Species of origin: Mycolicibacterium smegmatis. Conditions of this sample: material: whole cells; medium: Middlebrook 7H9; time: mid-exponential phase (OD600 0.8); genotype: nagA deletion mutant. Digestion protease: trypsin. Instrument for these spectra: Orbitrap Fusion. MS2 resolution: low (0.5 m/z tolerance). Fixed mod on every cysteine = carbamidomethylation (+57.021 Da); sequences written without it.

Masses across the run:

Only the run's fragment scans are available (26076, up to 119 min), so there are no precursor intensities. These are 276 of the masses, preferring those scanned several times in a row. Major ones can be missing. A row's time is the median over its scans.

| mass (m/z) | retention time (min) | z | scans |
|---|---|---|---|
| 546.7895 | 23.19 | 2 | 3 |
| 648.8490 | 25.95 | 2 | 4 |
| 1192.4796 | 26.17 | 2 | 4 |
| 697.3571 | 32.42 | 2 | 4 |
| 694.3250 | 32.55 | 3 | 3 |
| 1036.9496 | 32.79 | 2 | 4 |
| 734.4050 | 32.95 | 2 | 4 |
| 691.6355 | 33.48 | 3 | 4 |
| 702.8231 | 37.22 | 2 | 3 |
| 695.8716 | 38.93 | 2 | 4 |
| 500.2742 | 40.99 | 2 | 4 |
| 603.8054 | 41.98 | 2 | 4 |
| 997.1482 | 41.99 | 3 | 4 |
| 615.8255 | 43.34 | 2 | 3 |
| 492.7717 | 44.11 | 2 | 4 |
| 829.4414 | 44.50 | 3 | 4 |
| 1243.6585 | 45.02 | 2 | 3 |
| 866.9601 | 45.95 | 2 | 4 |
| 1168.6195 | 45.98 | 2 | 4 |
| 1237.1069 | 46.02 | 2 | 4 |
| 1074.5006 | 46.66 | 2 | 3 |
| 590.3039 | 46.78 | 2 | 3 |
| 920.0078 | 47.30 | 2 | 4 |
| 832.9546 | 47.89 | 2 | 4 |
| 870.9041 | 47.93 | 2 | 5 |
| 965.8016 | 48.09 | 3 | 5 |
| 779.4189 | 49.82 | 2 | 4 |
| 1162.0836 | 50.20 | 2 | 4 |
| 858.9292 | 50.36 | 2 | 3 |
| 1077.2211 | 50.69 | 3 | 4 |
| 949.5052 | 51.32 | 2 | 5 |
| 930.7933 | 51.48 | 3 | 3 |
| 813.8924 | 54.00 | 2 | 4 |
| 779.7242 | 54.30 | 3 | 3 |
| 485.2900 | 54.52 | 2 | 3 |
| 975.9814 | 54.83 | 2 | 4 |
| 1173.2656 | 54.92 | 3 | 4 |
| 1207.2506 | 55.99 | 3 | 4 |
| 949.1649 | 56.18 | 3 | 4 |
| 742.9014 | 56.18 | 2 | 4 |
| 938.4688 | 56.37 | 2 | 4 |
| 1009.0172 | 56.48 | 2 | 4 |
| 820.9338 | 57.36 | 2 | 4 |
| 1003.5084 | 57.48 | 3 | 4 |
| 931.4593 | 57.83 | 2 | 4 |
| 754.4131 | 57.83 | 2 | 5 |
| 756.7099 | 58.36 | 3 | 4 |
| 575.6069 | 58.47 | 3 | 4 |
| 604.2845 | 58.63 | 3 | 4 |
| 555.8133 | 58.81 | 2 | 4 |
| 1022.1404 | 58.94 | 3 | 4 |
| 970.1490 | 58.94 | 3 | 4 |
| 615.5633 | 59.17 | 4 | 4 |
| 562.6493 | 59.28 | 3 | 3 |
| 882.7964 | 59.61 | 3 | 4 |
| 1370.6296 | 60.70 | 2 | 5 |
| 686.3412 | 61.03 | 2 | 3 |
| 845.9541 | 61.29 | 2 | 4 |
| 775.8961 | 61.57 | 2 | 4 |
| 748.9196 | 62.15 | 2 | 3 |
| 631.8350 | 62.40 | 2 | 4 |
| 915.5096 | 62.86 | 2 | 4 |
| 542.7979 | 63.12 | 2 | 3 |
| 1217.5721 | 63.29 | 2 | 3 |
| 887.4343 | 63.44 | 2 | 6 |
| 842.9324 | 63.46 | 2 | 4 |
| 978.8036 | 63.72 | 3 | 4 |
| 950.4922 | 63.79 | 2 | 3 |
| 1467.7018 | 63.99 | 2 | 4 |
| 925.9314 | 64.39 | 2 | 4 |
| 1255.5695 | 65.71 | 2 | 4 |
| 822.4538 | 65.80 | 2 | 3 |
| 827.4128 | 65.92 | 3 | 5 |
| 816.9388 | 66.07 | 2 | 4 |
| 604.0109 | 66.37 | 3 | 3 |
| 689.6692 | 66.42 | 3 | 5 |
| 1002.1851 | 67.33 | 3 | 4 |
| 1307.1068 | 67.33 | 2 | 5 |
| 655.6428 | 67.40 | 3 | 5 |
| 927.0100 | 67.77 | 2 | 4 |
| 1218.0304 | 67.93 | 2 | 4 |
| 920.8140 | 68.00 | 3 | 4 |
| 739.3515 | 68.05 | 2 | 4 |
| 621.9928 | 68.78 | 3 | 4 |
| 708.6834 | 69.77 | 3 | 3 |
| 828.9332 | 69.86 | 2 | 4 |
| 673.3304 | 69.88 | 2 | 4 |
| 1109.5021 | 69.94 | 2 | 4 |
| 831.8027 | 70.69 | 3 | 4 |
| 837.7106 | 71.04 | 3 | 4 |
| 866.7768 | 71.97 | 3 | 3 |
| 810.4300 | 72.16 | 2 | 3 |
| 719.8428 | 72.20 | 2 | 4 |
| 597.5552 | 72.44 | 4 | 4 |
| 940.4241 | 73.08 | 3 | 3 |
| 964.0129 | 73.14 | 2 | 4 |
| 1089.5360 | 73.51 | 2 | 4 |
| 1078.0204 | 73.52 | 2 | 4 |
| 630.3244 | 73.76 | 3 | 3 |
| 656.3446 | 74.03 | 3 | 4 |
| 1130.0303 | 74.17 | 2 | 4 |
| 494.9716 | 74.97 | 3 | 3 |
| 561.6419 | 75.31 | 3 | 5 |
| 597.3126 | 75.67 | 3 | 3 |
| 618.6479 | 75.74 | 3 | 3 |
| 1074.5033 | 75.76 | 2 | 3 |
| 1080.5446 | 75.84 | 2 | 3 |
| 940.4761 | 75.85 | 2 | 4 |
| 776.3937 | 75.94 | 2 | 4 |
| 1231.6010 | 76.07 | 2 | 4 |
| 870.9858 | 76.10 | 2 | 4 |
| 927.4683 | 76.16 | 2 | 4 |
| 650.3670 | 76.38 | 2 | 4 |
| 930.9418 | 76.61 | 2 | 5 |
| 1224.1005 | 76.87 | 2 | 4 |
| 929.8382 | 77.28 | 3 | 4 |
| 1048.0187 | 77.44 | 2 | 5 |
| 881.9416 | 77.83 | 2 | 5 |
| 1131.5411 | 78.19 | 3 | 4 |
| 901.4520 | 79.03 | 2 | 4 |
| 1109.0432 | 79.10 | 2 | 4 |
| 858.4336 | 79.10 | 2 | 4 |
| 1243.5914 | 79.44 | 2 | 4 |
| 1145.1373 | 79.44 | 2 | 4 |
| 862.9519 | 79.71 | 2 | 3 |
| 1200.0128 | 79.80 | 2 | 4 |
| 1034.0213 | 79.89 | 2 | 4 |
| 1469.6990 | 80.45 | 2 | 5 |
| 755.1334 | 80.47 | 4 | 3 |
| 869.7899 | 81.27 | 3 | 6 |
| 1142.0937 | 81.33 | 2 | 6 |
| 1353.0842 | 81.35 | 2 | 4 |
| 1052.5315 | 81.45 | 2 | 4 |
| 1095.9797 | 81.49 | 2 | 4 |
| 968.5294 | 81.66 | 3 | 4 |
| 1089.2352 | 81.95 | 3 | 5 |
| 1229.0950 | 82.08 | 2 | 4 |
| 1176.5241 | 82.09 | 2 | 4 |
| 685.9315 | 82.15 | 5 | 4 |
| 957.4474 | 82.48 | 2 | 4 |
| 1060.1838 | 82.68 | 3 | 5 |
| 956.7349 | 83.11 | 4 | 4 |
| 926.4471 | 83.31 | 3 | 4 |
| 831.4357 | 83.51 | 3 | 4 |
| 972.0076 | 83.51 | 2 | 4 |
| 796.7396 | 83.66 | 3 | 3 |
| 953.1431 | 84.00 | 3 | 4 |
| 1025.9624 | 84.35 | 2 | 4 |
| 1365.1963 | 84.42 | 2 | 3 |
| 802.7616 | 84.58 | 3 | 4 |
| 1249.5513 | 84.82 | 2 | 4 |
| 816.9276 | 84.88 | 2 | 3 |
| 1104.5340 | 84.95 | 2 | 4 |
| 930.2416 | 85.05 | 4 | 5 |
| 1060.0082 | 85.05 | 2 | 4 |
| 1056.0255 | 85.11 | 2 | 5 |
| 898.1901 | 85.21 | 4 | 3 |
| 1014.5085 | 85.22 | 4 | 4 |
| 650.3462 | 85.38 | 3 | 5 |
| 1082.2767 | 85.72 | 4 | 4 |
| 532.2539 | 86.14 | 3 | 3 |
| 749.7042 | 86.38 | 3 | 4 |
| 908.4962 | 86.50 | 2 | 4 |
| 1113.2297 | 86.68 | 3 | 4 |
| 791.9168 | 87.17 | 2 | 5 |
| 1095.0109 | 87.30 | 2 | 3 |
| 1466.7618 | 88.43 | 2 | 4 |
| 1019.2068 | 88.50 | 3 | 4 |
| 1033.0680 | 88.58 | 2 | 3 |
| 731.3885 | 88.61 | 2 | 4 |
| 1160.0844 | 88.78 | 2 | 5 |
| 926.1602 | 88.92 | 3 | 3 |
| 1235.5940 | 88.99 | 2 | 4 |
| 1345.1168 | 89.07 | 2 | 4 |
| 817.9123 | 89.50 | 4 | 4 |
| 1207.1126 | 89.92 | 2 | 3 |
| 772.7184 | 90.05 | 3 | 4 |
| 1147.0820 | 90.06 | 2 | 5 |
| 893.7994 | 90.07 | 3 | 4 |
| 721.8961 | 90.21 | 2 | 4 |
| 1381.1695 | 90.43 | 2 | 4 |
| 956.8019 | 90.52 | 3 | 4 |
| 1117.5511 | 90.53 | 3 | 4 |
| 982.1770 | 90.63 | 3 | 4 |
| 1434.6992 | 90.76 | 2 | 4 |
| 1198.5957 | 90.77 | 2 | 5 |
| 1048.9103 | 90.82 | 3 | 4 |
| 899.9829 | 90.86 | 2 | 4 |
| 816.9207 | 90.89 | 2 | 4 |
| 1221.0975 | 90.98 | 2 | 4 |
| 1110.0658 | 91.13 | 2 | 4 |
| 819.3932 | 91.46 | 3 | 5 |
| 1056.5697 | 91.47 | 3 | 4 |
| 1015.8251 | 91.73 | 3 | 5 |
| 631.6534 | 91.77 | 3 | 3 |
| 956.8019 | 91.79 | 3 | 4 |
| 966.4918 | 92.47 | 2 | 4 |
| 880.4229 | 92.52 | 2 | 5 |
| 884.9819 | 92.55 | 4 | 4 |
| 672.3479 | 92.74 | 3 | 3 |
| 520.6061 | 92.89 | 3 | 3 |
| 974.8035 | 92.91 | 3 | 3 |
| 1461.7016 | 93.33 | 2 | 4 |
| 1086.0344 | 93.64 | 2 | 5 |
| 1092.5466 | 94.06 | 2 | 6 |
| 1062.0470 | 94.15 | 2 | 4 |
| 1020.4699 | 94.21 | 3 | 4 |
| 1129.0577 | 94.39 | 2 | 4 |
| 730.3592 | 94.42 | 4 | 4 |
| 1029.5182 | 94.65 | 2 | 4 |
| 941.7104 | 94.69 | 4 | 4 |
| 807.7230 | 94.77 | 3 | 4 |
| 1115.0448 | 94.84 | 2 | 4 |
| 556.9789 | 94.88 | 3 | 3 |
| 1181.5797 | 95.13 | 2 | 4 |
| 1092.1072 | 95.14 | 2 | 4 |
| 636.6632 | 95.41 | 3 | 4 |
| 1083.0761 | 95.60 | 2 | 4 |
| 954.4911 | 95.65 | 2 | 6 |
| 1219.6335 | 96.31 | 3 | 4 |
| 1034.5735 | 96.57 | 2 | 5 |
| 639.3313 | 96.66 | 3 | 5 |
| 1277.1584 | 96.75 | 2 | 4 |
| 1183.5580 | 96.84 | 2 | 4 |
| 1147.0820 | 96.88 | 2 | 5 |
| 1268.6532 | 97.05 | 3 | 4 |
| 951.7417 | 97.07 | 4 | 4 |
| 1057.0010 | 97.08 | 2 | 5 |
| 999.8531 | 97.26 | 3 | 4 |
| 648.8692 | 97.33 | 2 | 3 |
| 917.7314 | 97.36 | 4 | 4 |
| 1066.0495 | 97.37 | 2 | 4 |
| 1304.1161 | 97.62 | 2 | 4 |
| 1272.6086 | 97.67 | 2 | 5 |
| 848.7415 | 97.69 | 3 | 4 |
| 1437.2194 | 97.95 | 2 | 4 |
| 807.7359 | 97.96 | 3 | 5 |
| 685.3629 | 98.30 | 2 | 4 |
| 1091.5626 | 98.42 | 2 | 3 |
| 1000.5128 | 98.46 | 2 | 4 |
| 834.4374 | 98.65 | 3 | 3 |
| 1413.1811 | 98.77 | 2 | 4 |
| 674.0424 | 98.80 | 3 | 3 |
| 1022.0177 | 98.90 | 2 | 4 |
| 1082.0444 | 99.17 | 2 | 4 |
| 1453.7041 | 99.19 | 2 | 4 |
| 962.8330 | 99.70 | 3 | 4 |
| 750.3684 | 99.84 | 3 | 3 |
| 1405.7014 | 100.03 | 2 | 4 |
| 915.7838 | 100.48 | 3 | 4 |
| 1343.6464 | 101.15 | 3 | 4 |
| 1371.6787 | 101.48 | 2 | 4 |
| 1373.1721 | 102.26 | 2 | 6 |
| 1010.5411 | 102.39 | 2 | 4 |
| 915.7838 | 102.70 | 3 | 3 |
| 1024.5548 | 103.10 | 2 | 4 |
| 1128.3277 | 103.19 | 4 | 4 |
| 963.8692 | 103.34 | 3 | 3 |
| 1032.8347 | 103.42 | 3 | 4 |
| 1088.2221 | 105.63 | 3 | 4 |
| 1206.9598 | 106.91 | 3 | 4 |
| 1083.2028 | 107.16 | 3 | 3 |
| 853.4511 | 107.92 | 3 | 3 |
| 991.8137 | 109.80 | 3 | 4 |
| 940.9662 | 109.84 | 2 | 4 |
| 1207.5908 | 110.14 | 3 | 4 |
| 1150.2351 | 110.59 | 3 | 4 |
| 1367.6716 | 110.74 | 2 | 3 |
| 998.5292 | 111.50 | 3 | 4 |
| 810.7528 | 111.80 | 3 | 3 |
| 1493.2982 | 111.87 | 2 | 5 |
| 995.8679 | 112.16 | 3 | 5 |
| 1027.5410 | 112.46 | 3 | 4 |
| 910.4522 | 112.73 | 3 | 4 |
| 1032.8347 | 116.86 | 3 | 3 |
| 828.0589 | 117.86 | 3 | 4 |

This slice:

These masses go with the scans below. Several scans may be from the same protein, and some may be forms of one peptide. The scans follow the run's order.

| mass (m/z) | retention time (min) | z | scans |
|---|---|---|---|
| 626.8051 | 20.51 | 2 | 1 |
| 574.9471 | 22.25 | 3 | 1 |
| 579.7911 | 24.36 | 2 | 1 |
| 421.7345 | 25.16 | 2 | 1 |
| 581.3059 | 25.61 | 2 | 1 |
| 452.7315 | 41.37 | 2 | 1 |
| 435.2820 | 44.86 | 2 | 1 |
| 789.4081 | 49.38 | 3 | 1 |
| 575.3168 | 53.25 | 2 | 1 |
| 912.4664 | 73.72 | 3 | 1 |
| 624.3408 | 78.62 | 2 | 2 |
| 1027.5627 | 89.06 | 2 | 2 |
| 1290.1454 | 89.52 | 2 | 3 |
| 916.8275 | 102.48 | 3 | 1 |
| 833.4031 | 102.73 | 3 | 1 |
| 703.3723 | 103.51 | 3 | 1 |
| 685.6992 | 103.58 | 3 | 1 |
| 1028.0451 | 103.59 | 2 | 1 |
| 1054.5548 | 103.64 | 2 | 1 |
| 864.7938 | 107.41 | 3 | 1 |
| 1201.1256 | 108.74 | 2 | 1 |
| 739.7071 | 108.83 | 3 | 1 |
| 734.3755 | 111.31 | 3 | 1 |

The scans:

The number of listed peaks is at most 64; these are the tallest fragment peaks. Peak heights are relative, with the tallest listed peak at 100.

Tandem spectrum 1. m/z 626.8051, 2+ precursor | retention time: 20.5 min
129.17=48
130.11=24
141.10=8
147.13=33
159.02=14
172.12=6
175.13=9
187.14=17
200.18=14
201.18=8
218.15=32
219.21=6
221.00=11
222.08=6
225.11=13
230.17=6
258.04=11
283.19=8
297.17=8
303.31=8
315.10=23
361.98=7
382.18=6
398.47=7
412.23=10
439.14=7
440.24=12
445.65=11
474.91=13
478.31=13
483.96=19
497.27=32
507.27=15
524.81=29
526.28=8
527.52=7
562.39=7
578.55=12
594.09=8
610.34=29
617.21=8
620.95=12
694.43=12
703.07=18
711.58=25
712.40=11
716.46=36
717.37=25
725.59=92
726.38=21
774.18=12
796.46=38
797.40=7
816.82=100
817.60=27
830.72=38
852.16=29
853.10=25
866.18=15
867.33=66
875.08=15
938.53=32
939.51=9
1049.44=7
Fragment matches:
175.13: y1
303.31: y3
497.27: y5
610.34: y6
725.59: y7
796.46: y8
867.33: y9
938.53: y10
187.14: b2
315.10: b3
1049.44: y11-NH3
297.17: b3-H2O
439.14: b5-H2O
159.02: a2
440.24: y4 or b5-NH3
797.40: y8 M+1
939.51: y10 M+1
Best hit: GEQAAADIGHGAR (confident, 99%)
From: Oxidoreductase, short chain dehydrogenase/reductase family protein (MSMEG_6753, A0R723)

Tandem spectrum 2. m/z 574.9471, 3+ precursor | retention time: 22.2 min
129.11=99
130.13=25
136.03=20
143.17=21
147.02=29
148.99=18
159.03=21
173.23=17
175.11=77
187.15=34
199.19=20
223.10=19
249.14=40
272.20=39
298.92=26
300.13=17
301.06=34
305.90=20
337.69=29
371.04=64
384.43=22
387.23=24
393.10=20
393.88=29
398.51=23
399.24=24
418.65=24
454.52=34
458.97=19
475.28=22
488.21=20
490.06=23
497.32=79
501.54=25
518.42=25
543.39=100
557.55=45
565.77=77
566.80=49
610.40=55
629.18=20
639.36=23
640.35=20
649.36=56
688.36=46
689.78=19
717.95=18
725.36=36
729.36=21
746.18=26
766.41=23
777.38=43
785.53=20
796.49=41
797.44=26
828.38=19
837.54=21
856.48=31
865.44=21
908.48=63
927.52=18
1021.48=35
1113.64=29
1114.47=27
Against scan 1, this peptide measures about 470.22 Da heavier. The peaks in common include scan 1's y1, y5, y6, y7 and y8. Shifted by that mass: that scan's b3 to 785.53 (b7 here).
Fragment matches:
175.11: y1
497.32: y5
610.40: y6
305.90: y6^2+
725.36: y7
796.49: y8
187.15: b2
785.53: b7
856.48: b8
927.52: b9
1113.64: b11
557.55: b11^2+
639.36: b6-H2O
797.44: y8 M+1
Best hit: DAQRGEQAAADIGHGAR (confident, 99%)
From: Oxidoreductase, short chain dehydrogenase/reductase family protein (MSMEG_6753, A0R723)

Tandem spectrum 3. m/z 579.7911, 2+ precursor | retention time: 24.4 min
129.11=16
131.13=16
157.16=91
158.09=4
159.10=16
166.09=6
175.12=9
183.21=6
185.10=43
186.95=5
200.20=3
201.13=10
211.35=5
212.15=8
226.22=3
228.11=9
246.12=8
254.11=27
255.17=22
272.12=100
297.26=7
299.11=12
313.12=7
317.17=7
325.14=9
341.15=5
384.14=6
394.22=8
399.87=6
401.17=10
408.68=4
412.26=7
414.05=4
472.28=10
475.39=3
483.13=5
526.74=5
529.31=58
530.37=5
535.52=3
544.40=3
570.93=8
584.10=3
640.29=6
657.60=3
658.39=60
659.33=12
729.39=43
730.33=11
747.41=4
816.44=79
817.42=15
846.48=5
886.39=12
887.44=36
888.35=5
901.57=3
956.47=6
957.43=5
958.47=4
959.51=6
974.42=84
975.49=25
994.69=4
Fragment matches:
175.12: y1
401.17: y3
472.28: y4
529.31: y5
658.39: y6
729.39: y7
816.44: y8
408.68: y8^2+
887.44: y9
974.42: y10
544.40: y11^2+
185.10: b2
384.14: y3-NH3
640.29: y6-H2O
325.14: b4-H2O
412.26: b5-H2O
157.16: a2
254.11: b3-H2O or y2-H2O
272.12: y2 or b3
570.93: precursor-H2O^2+
530.37: y5 M+1
659.33: y6 M+1
730.33: y7 M+1
817.42: y8 M+1
888.35: y9 M+1
975.49: y10 M+1
Best hit: ALSASAEGAEPR (confident, 99%)
From: Proteasome subunit alpha (prcA, A0QZ46)

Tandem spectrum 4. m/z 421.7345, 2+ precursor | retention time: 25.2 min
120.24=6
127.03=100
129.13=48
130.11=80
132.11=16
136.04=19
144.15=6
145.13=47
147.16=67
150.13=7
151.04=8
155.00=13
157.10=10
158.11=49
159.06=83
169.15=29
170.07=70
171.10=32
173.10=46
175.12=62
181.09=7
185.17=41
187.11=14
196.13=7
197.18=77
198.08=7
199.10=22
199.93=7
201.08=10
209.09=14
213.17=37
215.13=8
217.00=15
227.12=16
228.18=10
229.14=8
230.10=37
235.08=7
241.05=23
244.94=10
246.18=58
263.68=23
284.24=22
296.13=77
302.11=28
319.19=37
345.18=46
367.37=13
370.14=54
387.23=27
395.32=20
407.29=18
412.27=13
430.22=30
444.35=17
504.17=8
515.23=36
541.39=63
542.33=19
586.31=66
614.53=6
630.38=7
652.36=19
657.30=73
Fragment matches:
147.16: y1
246.18: y2
345.18: y3
444.35: y4
541.39: y5
173.10: b2
302.11: b3
129.13: y1-H2O
155.00: b2-H2O
145.13: a2
542.33: y5 M+1
Best hit: GDEPVVVK (confident, 99%)
From: Isochorismatase hydrolase (MSMEG_4976, A0R239)

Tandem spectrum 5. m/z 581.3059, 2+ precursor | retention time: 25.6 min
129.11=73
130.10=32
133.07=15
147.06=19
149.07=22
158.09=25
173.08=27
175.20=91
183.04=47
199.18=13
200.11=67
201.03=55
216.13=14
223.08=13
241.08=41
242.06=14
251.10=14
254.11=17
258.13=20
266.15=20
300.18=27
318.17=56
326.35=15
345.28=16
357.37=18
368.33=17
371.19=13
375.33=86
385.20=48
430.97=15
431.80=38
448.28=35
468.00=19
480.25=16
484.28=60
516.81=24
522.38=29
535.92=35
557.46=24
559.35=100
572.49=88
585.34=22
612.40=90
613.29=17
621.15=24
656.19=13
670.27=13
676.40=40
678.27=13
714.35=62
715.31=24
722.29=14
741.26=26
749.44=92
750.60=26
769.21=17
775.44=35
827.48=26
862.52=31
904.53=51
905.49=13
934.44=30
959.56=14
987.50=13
Fragment matches:
175.20: y1
448.28: y3
676.40: y5
775.44: y6
904.53: y7
258.13: b2
585.34: b5
714.35: b6
827.48: b7
987.50: b8
158.09: y1-NH3
959.56: a8
572.49: precursor-H2O^2+
715.31: b6 M+1
905.49: y7 M+1
Best hit: TREVVEICR (confident, 99%)
From: Luciferase-like oxidoreductase (MSMEI_6425, I7GFZ2)

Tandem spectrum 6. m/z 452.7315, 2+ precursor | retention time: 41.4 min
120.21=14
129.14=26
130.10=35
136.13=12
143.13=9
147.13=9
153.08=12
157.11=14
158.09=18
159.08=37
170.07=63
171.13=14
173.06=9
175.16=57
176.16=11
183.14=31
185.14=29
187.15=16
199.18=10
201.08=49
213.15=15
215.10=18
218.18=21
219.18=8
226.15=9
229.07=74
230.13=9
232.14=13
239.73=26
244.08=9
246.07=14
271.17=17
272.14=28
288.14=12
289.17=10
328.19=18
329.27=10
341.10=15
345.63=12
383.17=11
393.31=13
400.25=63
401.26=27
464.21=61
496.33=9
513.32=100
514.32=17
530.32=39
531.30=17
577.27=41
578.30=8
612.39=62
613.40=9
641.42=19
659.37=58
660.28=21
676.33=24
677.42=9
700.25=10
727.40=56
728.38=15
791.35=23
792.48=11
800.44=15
Relative to scan 5, this peptide measures about 257.15 Da lighter. The peaks in common include that scan's y1 and y5. Moved by the same mass: that scan's b5 to 328.19 (b3 here).
Fragment matches:
175.16: y1
577.27: y4
676.33: y5
229.07: b2
328.19: b3
157.11: y1-H2O
158.09: y1-NH3
201.08: a2
578.30: y4 M+1
677.42: y5 M+1
Best hit: EVVEICR (leaning, 65%); else another sequence or form (doubtful, 35%)
From: Luciferase-like oxidoreductase (MSMEI_6425, I7GFZ2), if the peptide is right

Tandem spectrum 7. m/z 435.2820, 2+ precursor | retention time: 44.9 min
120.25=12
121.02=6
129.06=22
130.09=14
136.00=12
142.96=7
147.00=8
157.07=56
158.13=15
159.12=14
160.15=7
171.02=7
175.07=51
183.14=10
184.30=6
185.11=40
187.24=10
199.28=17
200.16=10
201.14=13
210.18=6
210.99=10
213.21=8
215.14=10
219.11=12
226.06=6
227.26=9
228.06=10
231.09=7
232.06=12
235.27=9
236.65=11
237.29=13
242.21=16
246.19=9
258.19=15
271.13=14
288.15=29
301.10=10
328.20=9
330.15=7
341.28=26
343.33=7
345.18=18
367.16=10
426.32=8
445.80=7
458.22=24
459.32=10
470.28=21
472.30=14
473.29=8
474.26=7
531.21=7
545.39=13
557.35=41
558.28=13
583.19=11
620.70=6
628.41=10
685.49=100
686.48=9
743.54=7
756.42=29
Fragment matches:
175.07: y1
232.06: y2
345.18: y3
458.22: y4
557.35: y5
628.41: y6
685.49: y7
343.33: y7^2+
756.42: y8
185.11: b2
242.21: b3
328.20: y3-NH3
157.07: a2
426.32: precursor-H2O^2+
459.32: y4 M+1
558.28: y5 M+1
686.48: y7 M+1
Best hit: LAGAVLIGR (confident, 99%)
From: UDP-N-acetylmuramoylalanine--D-glutamate ligase (murD, A0R018)

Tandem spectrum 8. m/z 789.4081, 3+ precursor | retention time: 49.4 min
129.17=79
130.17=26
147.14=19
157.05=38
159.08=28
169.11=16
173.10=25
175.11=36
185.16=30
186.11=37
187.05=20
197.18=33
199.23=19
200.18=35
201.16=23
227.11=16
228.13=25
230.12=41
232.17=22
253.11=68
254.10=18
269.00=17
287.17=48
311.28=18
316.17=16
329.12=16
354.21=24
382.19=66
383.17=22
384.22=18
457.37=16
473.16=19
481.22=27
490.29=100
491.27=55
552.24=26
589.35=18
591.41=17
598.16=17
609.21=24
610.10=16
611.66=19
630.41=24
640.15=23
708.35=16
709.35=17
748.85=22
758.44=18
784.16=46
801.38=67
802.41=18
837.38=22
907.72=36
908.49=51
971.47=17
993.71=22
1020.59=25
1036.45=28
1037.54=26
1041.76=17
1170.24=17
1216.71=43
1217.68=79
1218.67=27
Fragment matches:
175.11: y1
197.18: y3^2+
490.29: y4
1020.59: y10
1216.71: y12
801.38: y16^2+
253.11: b2
382.19: b3
481.22: b4
552.24: b5
708.35: b7
157.05: y1-H2O
354.21: a3
609.21: b6 or y12^2+
Best hit: DHEVAGVGVTGKPVIAGSSDPAFR (confident, 99%)
From: OsmC-like protein (MSMEG_0552, A0QPX5)

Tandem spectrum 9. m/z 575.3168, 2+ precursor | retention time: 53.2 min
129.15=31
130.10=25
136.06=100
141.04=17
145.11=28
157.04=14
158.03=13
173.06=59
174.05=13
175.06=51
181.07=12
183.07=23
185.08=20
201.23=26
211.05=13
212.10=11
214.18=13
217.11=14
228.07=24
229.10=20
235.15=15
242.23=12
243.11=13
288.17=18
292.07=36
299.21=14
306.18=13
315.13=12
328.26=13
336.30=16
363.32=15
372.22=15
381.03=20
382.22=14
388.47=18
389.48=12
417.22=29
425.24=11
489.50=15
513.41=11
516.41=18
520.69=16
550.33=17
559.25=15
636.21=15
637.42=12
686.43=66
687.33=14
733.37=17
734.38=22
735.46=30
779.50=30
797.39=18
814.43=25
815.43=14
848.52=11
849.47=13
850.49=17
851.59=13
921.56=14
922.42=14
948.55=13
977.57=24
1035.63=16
Fragment matches:
175.06: y1
417.22: y3
686.43: y6
814.43: y7
977.57: y8
489.50: y8^2+
173.06: b2
733.37: b7
797.39: y7-NH3
559.25: b5-H2O
145.11: a2
136.06: Imm-Y
687.33: y6 M+1
815.43: y7 M+1
Best hit: TAYQLGVLER (confident, 99%)
From: Acyl-CoA dehydrogenase (MSMEG_5907, A0R4P5)

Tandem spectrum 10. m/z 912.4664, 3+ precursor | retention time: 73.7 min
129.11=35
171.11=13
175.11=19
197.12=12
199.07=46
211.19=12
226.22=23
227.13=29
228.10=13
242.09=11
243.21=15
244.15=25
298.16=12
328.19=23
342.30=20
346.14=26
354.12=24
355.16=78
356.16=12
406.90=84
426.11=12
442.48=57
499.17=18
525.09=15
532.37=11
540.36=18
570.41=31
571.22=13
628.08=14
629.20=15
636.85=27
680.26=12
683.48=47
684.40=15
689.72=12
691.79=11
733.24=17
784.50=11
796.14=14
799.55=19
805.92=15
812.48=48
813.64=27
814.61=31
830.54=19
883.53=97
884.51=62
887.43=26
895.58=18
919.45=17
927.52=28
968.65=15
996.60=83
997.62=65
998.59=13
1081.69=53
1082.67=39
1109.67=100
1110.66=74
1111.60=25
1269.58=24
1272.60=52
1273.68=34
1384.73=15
Fragment matches:
346.14: y3
733.24: y7
919.45: y9
1272.60: y12
636.85: y12^2+
570.41: b6
683.48: b7
342.30: b7^2+
812.48: b8
406.90: b8^2+
883.53: b9
442.48: b9^2+
996.60: b10
1109.67: b11
328.19: y3-H2O
691.79: y13-H2O^2+
129.11: a1
784.50: a8
968.65: a10
1081.69: a11
499.17: b5 or b10^2+
571.22: b6 M+1
684.40: b7 M+1
813.64: b8 M+1
884.51: b9 M+1
997.62: b10 M+1
1110.66: b11 M+1
1273.68: y12 M+1
Best hit: RITGAALEALLPEQPQQADSGDKPTE (fairly confident, 90%)
From: Proteasome subunit alpha (prcA, A0QZ46)

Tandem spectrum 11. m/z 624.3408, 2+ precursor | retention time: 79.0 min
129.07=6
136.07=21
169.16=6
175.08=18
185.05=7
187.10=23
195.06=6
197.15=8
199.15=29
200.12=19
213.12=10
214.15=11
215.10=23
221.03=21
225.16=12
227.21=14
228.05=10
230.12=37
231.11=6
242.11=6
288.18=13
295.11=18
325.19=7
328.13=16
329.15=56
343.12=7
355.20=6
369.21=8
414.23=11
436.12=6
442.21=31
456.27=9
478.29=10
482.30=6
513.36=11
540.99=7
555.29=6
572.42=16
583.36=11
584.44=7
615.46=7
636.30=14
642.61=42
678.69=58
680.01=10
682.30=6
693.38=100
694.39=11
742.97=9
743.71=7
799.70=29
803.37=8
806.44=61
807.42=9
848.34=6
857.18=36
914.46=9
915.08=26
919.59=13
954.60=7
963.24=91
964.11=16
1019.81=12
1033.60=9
Fragment matches:
175.08: y1
478.29: y4
636.30: y6
693.38: y7
806.44: y8
919.59: y9
1033.60: y10
215.10: b2
329.15: b3
442.21: b4
555.29: b5
197.15: b2-H2O
682.30: b7-NH3
187.10: a2
414.23: a4
615.46: precursor-H2O^2+
694.39: y7 M+1
807.42: y8 M+1
Best hit: DVNLIGSAGFVR (confident, 99%)
From: Luciferase-like oxidoreductase (MSMEI_6425, I7GFZ2)

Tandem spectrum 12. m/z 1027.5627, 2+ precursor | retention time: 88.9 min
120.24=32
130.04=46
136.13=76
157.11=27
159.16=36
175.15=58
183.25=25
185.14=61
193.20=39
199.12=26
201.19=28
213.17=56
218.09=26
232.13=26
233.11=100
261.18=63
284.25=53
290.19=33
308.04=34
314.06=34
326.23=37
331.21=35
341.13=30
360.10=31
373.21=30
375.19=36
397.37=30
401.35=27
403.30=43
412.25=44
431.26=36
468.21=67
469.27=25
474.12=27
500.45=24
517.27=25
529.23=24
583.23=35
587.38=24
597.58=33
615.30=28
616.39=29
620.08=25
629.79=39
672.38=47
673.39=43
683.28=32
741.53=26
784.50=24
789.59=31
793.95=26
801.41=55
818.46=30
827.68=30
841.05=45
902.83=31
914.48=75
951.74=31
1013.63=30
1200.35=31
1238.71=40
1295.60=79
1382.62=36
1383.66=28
Fragment matches:
175.15: y1
331.21: y3
468.21: y4
615.30: y5
801.41: y7
914.48: y8
1013.63: y9
1238.71: y11
620.08: y11^2+
1295.60: y12
1382.62: y13
841.05: y17^2+
261.18: b2
431.26: b4
157.11: y1-H2O
741.53: b8-H2O
233.11: a2
403.30: a4
672.38: y6 or b7
469.27: y4 M+1
1383.66: y13 M+1
Best hit: FILGLGASGPQVIEGFHGVR (confident, 99%)
From: Luciferase-like oxidoreductase (MSMEI_6425, I7GFZ2)

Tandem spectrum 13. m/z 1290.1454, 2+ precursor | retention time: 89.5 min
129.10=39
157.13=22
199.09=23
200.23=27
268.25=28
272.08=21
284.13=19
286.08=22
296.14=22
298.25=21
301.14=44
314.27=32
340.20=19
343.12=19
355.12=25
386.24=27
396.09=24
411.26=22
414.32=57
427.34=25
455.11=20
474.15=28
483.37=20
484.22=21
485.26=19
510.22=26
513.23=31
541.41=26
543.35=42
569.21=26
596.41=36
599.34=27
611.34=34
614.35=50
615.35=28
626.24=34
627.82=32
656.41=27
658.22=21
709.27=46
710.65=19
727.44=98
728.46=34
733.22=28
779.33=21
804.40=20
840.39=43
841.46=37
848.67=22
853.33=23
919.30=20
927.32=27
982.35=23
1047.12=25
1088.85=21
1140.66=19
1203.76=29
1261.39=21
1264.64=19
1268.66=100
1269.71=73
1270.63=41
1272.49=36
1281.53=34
Against scan 10, this peptide measures about 156.10 Da lighter. The peaks in common include that scan's y7, y9 and y12. Shifted by that mass: that scan's b6 to 414.32 (b5 here), b8 to 656.41 (b7 here), b9 to 727.44 (b8 here), b10 to 840.39 (b9 here).
Fragment matches:
474.15: y4
733.22: y7
919.30: y9
1272.49: y12
272.08: b3
343.12: b4
414.32: b5
656.41: b7
727.44: b8
840.39: b9
396.09: b5-H2O
709.27: b8-H2O
386.24: a5
1281.53: precursor-H2O^2+
728.46: b8 M+1
Best hit: ITGAALEALLPEQPQQADSGDKPTE (confident, 99%)
From: Proteasome subunit alpha (prcA, A0QZ46)

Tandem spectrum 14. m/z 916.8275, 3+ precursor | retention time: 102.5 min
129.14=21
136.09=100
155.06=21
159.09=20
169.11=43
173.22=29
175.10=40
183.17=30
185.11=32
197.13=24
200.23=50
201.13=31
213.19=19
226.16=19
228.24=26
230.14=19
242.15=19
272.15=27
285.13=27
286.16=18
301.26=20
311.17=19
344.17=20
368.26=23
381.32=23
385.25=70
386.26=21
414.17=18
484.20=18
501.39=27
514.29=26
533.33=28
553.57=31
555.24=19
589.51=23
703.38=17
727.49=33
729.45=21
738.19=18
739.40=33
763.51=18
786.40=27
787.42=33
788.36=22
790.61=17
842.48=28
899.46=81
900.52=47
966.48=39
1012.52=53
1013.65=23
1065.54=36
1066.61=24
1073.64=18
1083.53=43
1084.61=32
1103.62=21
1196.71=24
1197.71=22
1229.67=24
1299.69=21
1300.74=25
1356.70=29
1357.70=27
Fragment matches:
175.10: y1
385.25: y3
514.29: y4
842.48: y7
899.46: y8
1012.52: y9
1083.53: y10
1196.71: y11
272.15: b2
185.11: b3^2+
739.40: b7
966.48: b9
1065.54: b10
533.33: b10^2+
1299.69: b12
1356.70: b13
368.26: y3-NH3
129.14: a1
727.49: y6 or b14^2+
136.09: Imm-Y
386.26: y3 M+1
900.52: y8 M+1
1013.65: y9 M+1
1066.61: b10 M+1
1084.61: y10 M+1
1197.71: y11 M+1
1357.70: b13 M+1
Best hit: RDPALGELNVYAGPVLAIGDNVEPLR (confident, 99%)
From: Luciferase-like oxidoreductase (MSMEI_6425, I7GFZ2)

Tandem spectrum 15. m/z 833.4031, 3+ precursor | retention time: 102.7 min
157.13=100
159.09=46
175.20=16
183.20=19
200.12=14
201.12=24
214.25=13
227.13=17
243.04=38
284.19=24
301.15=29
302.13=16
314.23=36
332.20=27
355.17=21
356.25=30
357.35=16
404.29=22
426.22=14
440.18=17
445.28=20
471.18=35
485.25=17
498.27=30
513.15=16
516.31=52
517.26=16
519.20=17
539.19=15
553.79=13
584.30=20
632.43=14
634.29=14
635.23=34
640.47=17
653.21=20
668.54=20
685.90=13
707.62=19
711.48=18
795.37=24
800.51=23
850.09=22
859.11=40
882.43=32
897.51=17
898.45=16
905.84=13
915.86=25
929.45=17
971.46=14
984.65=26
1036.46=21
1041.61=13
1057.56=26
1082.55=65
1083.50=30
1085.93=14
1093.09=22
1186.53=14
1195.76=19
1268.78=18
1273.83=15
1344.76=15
Fragment matches:
175.20: y1
440.18: y4
640.47: y6
711.48: y7
356.25: y7^2+
897.51: y8
1186.53: y11
1344.76: y13
971.46: y19^2+
201.12: b2
445.28: b4
157.13: y1-H2O
183.20: b2-H2O
159.09: Imm-W
Best hit: LSEDLPADVDVASAAFWAAEAGHR (fairly confident, 90%)
From: Acyl-CoA dehydrogenase (MSMEG_5907, A0R4P5)

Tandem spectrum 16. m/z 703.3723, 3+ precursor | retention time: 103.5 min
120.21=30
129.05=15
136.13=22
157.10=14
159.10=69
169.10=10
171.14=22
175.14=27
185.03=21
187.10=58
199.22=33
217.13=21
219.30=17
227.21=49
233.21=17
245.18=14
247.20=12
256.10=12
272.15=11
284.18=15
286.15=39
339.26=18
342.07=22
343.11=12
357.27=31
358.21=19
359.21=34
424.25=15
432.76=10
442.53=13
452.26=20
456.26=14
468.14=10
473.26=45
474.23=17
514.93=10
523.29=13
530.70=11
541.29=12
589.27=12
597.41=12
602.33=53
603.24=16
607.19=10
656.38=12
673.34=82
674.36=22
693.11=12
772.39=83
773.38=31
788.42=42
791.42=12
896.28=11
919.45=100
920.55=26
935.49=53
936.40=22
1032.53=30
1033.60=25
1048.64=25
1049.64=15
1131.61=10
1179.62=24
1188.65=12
Fragment matches:
175.14: y1
359.21: y3
473.26: y4
602.33: y5
673.34: y6
772.39: y7
919.45: y8
1032.53: y9
1131.61: y10
1188.65: y11
187.10: b2
286.15: b3
357.27: b4
541.29: b6
791.42: b8
157.10: y1-H2O
456.26: y4-NH3
169.10: b2-H2O
339.26: b4-H2O
452.26: b5-H2O
523.29: b6-H2O
159.10: a2
120.21: Imm-F
136.13: Imm-Y
474.23: y4 M+1
603.24: y5 M+1
674.36: y6 M+1
773.38: y7 M+1
Best hit: SVVALAYSEGVLFVAENPSR (confident, 99%)
From: Proteasome subunit alpha (prcA, A0QZ46)

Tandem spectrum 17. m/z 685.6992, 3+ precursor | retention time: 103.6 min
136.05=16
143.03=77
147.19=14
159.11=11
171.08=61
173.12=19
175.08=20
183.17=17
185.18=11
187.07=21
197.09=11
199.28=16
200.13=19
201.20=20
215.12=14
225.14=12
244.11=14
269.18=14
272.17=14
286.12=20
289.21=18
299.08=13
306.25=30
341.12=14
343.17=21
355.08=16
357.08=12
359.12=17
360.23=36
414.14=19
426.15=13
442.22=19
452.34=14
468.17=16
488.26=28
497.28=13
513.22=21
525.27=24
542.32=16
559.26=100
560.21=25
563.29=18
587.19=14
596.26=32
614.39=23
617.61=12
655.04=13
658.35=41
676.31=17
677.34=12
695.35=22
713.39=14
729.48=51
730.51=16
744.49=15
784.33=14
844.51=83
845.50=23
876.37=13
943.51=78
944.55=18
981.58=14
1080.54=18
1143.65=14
Fragment matches:
175.08: y1
289.21: y2
360.23: y3
488.26: y4
559.26: y5
658.35: y6
729.48: y7
844.51: y8
943.51: y9
1143.65: y11
171.08: b2
299.08: b4
414.14: b5
513.22: b6
614.39: b7
713.39: b8
272.17: y2-NH3
343.17: y3-NH3
596.26: b7-H2O
695.35: b8-H2O
655.04: b14-H2O^2+
143.03: a2
784.33: b9 or b17^2+
560.21: y5 M+1
730.51: y7 M+1
845.50: y8 M+1
944.55: y9 M+1
Best hit: AVAGDVTVAQSIVDAVAQANR (confident, 99%)
From: Orotidine 5'-phosphate decarboxylase (pyrF, O08323)

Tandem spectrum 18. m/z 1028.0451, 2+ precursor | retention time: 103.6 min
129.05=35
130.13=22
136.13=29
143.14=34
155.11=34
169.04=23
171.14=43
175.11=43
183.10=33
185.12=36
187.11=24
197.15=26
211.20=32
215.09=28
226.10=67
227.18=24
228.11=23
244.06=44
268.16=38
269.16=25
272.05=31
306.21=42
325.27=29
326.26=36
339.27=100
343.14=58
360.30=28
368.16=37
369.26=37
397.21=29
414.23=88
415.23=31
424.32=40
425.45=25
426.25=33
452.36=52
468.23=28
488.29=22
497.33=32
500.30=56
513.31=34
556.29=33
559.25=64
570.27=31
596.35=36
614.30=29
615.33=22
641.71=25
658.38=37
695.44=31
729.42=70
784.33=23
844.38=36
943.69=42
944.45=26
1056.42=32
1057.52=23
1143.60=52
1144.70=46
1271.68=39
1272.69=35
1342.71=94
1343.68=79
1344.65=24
Same neutral mass as scan 17, at another charge and at about the same time. The peaks in common include that scan's y1, y3, y4, y5, y6, y7, y8 and y11.
Fragment matches:
175.11: y1
360.30: y3
488.29: y4
559.25: y5
658.38: y6
729.42: y7
844.38: y8
1056.42: y10
1143.60: y11
1271.68: y12
1342.71: y13
171.14: b2
414.23: b5
513.31: b6
614.30: b7
784.33: b9
397.21: b5-NH3
596.35: b7-H2O
695.44: b8-H2O
143.14: a2
415.23: b5 M+1
1057.52: y10 M+1
1144.70: y11 M+1
1272.69: y12 M+1
1343.68: y13 M+1
Best hit: AVAGDVTVAQSIVDAVAQANR (confident, 99%)
From: Orotidine 5'-phosphate decarboxylase (pyrF, O08323)

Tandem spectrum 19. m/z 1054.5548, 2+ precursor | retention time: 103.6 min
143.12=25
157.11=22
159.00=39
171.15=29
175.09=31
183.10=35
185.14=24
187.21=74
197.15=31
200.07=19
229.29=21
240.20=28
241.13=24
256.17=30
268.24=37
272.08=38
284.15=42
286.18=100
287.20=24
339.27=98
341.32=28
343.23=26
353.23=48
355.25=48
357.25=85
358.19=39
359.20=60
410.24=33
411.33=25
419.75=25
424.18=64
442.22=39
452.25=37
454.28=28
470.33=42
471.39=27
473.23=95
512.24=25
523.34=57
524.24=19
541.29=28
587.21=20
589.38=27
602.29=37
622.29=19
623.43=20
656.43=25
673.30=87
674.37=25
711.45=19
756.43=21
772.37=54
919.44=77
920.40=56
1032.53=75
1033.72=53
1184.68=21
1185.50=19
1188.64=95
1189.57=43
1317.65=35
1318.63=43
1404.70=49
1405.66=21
The same neutral mass as scan 16, at another charge and at about the same time. Shared peaks include scan 16's y3, y4, y5, y6, y7, y8, y9 and y11.
Fragment matches:
175.09: y1
359.20: y3
473.23: y4
602.29: y5
673.30: y6
772.37: y7
919.44: y8
1032.53: y9
1188.64: y11
1317.65: y12
1404.70: y13
187.21: b2
286.18: b3
357.25: b4
470.33: b5
541.29: b6
157.11: y1-H2O
268.24: b3-H2O
339.27: b4-H2O
452.25: b5-H2O
523.34: b6-H2O
159.00: a2
524.24: b6-H2O M+1
674.37: y6 M+1
1033.72: y9 M+1
1405.66: y13 M+1
Best hit: SVVALAYSEGVLFVAENPSR (confident, 99%)
From: Proteasome subunit alpha (prcA, A0QZ46)

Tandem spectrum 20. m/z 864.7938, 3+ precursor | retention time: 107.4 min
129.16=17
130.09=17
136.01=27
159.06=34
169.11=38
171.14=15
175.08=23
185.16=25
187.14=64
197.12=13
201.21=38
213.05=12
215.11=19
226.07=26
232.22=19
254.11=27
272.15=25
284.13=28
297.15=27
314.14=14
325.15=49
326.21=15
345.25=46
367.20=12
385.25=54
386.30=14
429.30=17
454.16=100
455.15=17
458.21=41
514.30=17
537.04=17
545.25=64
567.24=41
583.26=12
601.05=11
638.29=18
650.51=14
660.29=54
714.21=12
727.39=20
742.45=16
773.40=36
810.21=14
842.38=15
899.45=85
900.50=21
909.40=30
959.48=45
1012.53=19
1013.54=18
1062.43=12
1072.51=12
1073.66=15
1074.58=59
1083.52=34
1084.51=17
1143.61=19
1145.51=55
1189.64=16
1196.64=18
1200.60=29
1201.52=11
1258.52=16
Relative to scan 14, the neutral mass is about 156.10 Da lighter. The peaks in common include scan 14's y1, y3, y4, y7, y8, y9, y10 and y11. Moved by the same mass: scan 14's b7 to 583.26 (b6 here), b10 to 909.40 (b9 here), b12 to 1143.61 (b11 here), b13 to 1200.60 (b12 here).
Fragment matches:
175.08: y1
385.25: y3
514.30: y4
727.39: y6
842.38: y7
899.45: y8
1012.53: y9
1083.52: y10
1196.64: y11
213.05: b2
284.13: b3
454.16: b5
583.26: b6
909.40: b9
1072.51: b10
1143.61: b11
1200.60: b12
601.05: b12^2+
367.20: y3-H2O
185.16: a2
136.01: Imm-Y
386.30: y3 M+1
455.15: b5 M+1
900.50: y8 M+1
1084.51: y10 M+1
1201.52: b12 M+1
Best hit: DPALGELNVYAGPVLAIGDNVEPLR (confident, 99%)
From: Luciferase-like oxidoreductase (MSMEI_6425, I7GFZ2)

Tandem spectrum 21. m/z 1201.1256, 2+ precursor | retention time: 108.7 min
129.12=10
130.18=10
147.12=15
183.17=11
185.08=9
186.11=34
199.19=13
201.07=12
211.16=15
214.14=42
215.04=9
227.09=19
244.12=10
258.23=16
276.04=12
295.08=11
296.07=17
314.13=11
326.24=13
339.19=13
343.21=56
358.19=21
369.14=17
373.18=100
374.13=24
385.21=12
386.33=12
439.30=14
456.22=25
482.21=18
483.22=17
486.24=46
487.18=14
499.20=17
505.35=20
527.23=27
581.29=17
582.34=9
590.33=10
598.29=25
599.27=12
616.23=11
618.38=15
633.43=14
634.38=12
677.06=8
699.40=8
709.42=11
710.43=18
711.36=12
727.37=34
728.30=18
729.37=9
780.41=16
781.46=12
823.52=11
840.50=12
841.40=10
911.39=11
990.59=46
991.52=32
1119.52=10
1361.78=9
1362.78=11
Fragment matches:
147.12: y1
276.04: y2
373.18: y3
486.24: y4
633.43: y5
780.41: y6
990.59: y8
1361.78: y11
214.14: b2
343.21: b3
456.22: b4
527.23: b5
598.29: b6
727.37: b7
840.50: b8
911.39: b9
129.12: y1-H2O
581.29: b6-NH3
709.42: b7-H2O
186.11: a2
499.20: a5
699.40: a7
374.13: y3 M+1
487.18: y4 M+1
599.27: b6 M+1
728.30: b7 M+1
991.52: y8 M+1
Best hit: NVELAAEIAEGWQPIFFLPEK (confident, 99%)
From: Luciferase-like oxidoreductase (MSMEI_6425, I7GFZ2)

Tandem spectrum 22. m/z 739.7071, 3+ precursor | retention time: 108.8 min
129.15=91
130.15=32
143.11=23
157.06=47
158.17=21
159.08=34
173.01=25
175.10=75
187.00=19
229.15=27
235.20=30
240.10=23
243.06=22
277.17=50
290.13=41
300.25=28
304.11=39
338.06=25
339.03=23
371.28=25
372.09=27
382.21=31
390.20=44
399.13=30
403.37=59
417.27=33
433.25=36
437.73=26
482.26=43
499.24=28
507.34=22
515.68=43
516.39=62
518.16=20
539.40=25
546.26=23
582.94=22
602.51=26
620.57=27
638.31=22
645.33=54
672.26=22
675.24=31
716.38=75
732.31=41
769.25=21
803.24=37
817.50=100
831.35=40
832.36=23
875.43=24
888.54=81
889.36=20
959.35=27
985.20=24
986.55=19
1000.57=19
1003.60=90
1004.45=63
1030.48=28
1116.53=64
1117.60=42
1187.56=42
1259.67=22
Fragment matches:
175.10: y1
290.13: y2
403.37: y3
516.39: y4
645.33: y5
716.38: y6
817.50: y7
888.54: y8
1003.60: y9
1116.53: y10
1187.56: y11
157.06: b2
304.11: b3
433.25: b4
546.26: b5
675.24: b6
732.31: b7
831.35: b8
959.35: b9
1030.48: b10
515.68: b10^2+
499.24: y4-NH3
986.55: y9-NH3
129.15: a2
832.36: b8 M+1
889.36: y8 M+1
1004.45: y9 M+1
1117.60: y10 M+1
Best hit: GVM[Oxidation]ELEGVQAALDATAELLDR (confident, 99%)
From: Isochorismatase hydrolase (MSMEG_4976, A0R239)

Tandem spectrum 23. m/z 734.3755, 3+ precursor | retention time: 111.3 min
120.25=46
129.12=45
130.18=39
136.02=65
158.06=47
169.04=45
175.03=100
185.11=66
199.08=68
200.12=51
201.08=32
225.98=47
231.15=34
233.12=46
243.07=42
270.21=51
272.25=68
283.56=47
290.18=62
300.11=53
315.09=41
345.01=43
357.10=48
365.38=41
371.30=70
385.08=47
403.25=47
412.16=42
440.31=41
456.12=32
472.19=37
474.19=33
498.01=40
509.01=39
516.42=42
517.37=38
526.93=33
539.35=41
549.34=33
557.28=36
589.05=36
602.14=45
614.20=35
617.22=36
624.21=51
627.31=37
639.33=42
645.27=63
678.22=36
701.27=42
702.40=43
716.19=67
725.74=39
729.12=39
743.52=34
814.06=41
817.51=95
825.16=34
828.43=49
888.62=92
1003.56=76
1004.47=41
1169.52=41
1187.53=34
Compared with scan 22, this peptide measures about 15.99 Da lighter. Recurring here: that scan's y2, y3, y4, y5, y7, y8, y9 and y11.
Fragment matches:
175.03: y1
290.18: y2
403.25: y3
516.42: y4
645.27: y5
817.51: y7
888.62: y8
1003.56: y9
1187.53: y11
129.12: a2
716.19: y6 or b7
743.52: y14^2+ or b15^2+
1004.47: y9 M+1
Best hit: GVMELEGVQAALDATAELLDR (confident, 99%)
From: Isochorismatase hydrolase (MSMEG_4976, A0R239)

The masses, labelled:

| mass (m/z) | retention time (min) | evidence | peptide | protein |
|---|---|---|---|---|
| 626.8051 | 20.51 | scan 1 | GEQAAADIGHGAR | Oxidoreductase, short chain dehydrogenase/reductase family protein (A0R723) |
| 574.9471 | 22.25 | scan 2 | DAQRGEQAAADIGHGAR | Oxidoreductase, short chain dehydrogenase/reductase family protein (A0R723) |
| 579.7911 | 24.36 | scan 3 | ALSASAEGAEPR | prcA |
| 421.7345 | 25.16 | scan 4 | GDEPVVVK | Isochorismatase hydrolase (A0R239) |
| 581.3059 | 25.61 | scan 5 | TREVVEICR | Luciferase-like oxidoreductase (I7GFZ2) |
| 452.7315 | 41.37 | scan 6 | EVVEICR (uncertain) | Luciferase-like oxidoreductase (I7GFZ2), if the peptide is right |
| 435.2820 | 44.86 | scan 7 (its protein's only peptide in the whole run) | LAGAVLIGR | murD (rests on one peptide) |
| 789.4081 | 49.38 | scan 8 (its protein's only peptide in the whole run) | DHEVAGVGVTGKPVIAGSSDPAFR | OsmC-like protein (A0QPX5) (rests on one peptide) |
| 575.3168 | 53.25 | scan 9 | TAYQLGVLER | Acyl-CoA dehydrogenase (A0R4P5) |
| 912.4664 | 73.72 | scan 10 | RITGAALEALLPEQPQQADSGDKPTE | prcA |
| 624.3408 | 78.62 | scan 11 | DVNLIGSAGFVR | Luciferase-like oxidoreductase (I7GFZ2) |
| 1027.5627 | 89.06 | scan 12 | FILGLGASGPQVIEGFHGVR | Luciferase-like oxidoreductase (I7GFZ2) |
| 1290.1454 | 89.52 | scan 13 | ITGAALEALLPEQPQQADSGDKPTE | prcA |
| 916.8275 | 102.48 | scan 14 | RDPALGELNVYAGPVLAIGDNVEPLR | Luciferase-like oxidoreductase (I7GFZ2) |
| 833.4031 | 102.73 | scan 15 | LSEDLPADVDVASAAFWAAEAGHR | Acyl-CoA dehydrogenase (A0R4P5) |
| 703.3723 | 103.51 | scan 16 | SVVALAYSEGVLFVAENPSR | prcA |
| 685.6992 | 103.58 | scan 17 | AVAGDVTVAQSIVDAVAQANR | pyrF |
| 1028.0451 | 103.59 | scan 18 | AVAGDVTVAQSIVDAVAQANR | pyrF |
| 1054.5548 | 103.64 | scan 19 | SVVALAYSEGVLFVAENPSR | prcA |
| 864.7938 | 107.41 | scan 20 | DPALGELNVYAGPVLAIGDNVEPLR | Luciferase-like oxidoreductase (I7GFZ2) |
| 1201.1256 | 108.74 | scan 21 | NVELAAEIAEGWQPIFFLPEK | Luciferase-like oxidoreductase (I7GFZ2) |
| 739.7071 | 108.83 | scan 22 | GVM[Oxidation]ELEGVQAALDATAELLDR | Isochorismatase hydrolase (A0R239) |
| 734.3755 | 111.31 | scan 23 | GVMELEGVQAALDATAELLDR | Isochorismatase hydrolase (A0R239) |

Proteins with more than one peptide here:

- Scans 1 and 2: 2 peptides of Oxidoreductase, short chain dehydrogenase/reductase family protein (MSMEG_6753, A0R723). These scans cover residues 38-54 of its 240 residues.
- Scans 3, 10, 13, 16 and 19: 4 peptides of Proteasome subunit alpha (prcA, A0QZ46). These scans cover residues 29-48, 187-198 and 221-246 of its 246 residues.
- Scans 4, 22 and 23: 2 peptides of Isochorismatase hydrolase (MSMEG_4976, A0R239). These scans cover residues 36-56 and 94-101 of its 198 residues.
- Scans 5, 11, 12, 14, 20 and 21: 6 peptides of Luciferase-like oxidoreductase (MSMEI_6425, I7GFZ2). These scans cover residues 87-106, 114-122, 175-195, 211-236 and 297-308 of its 345 residues. Scan 6 may belong here too.
- Scans 9 and 15: 2 peptides of Acyl-CoA dehydrogenase (MSMEG_5907, A0R4P5). These scans cover residues 230-239 and 289-312 of its 365 residues.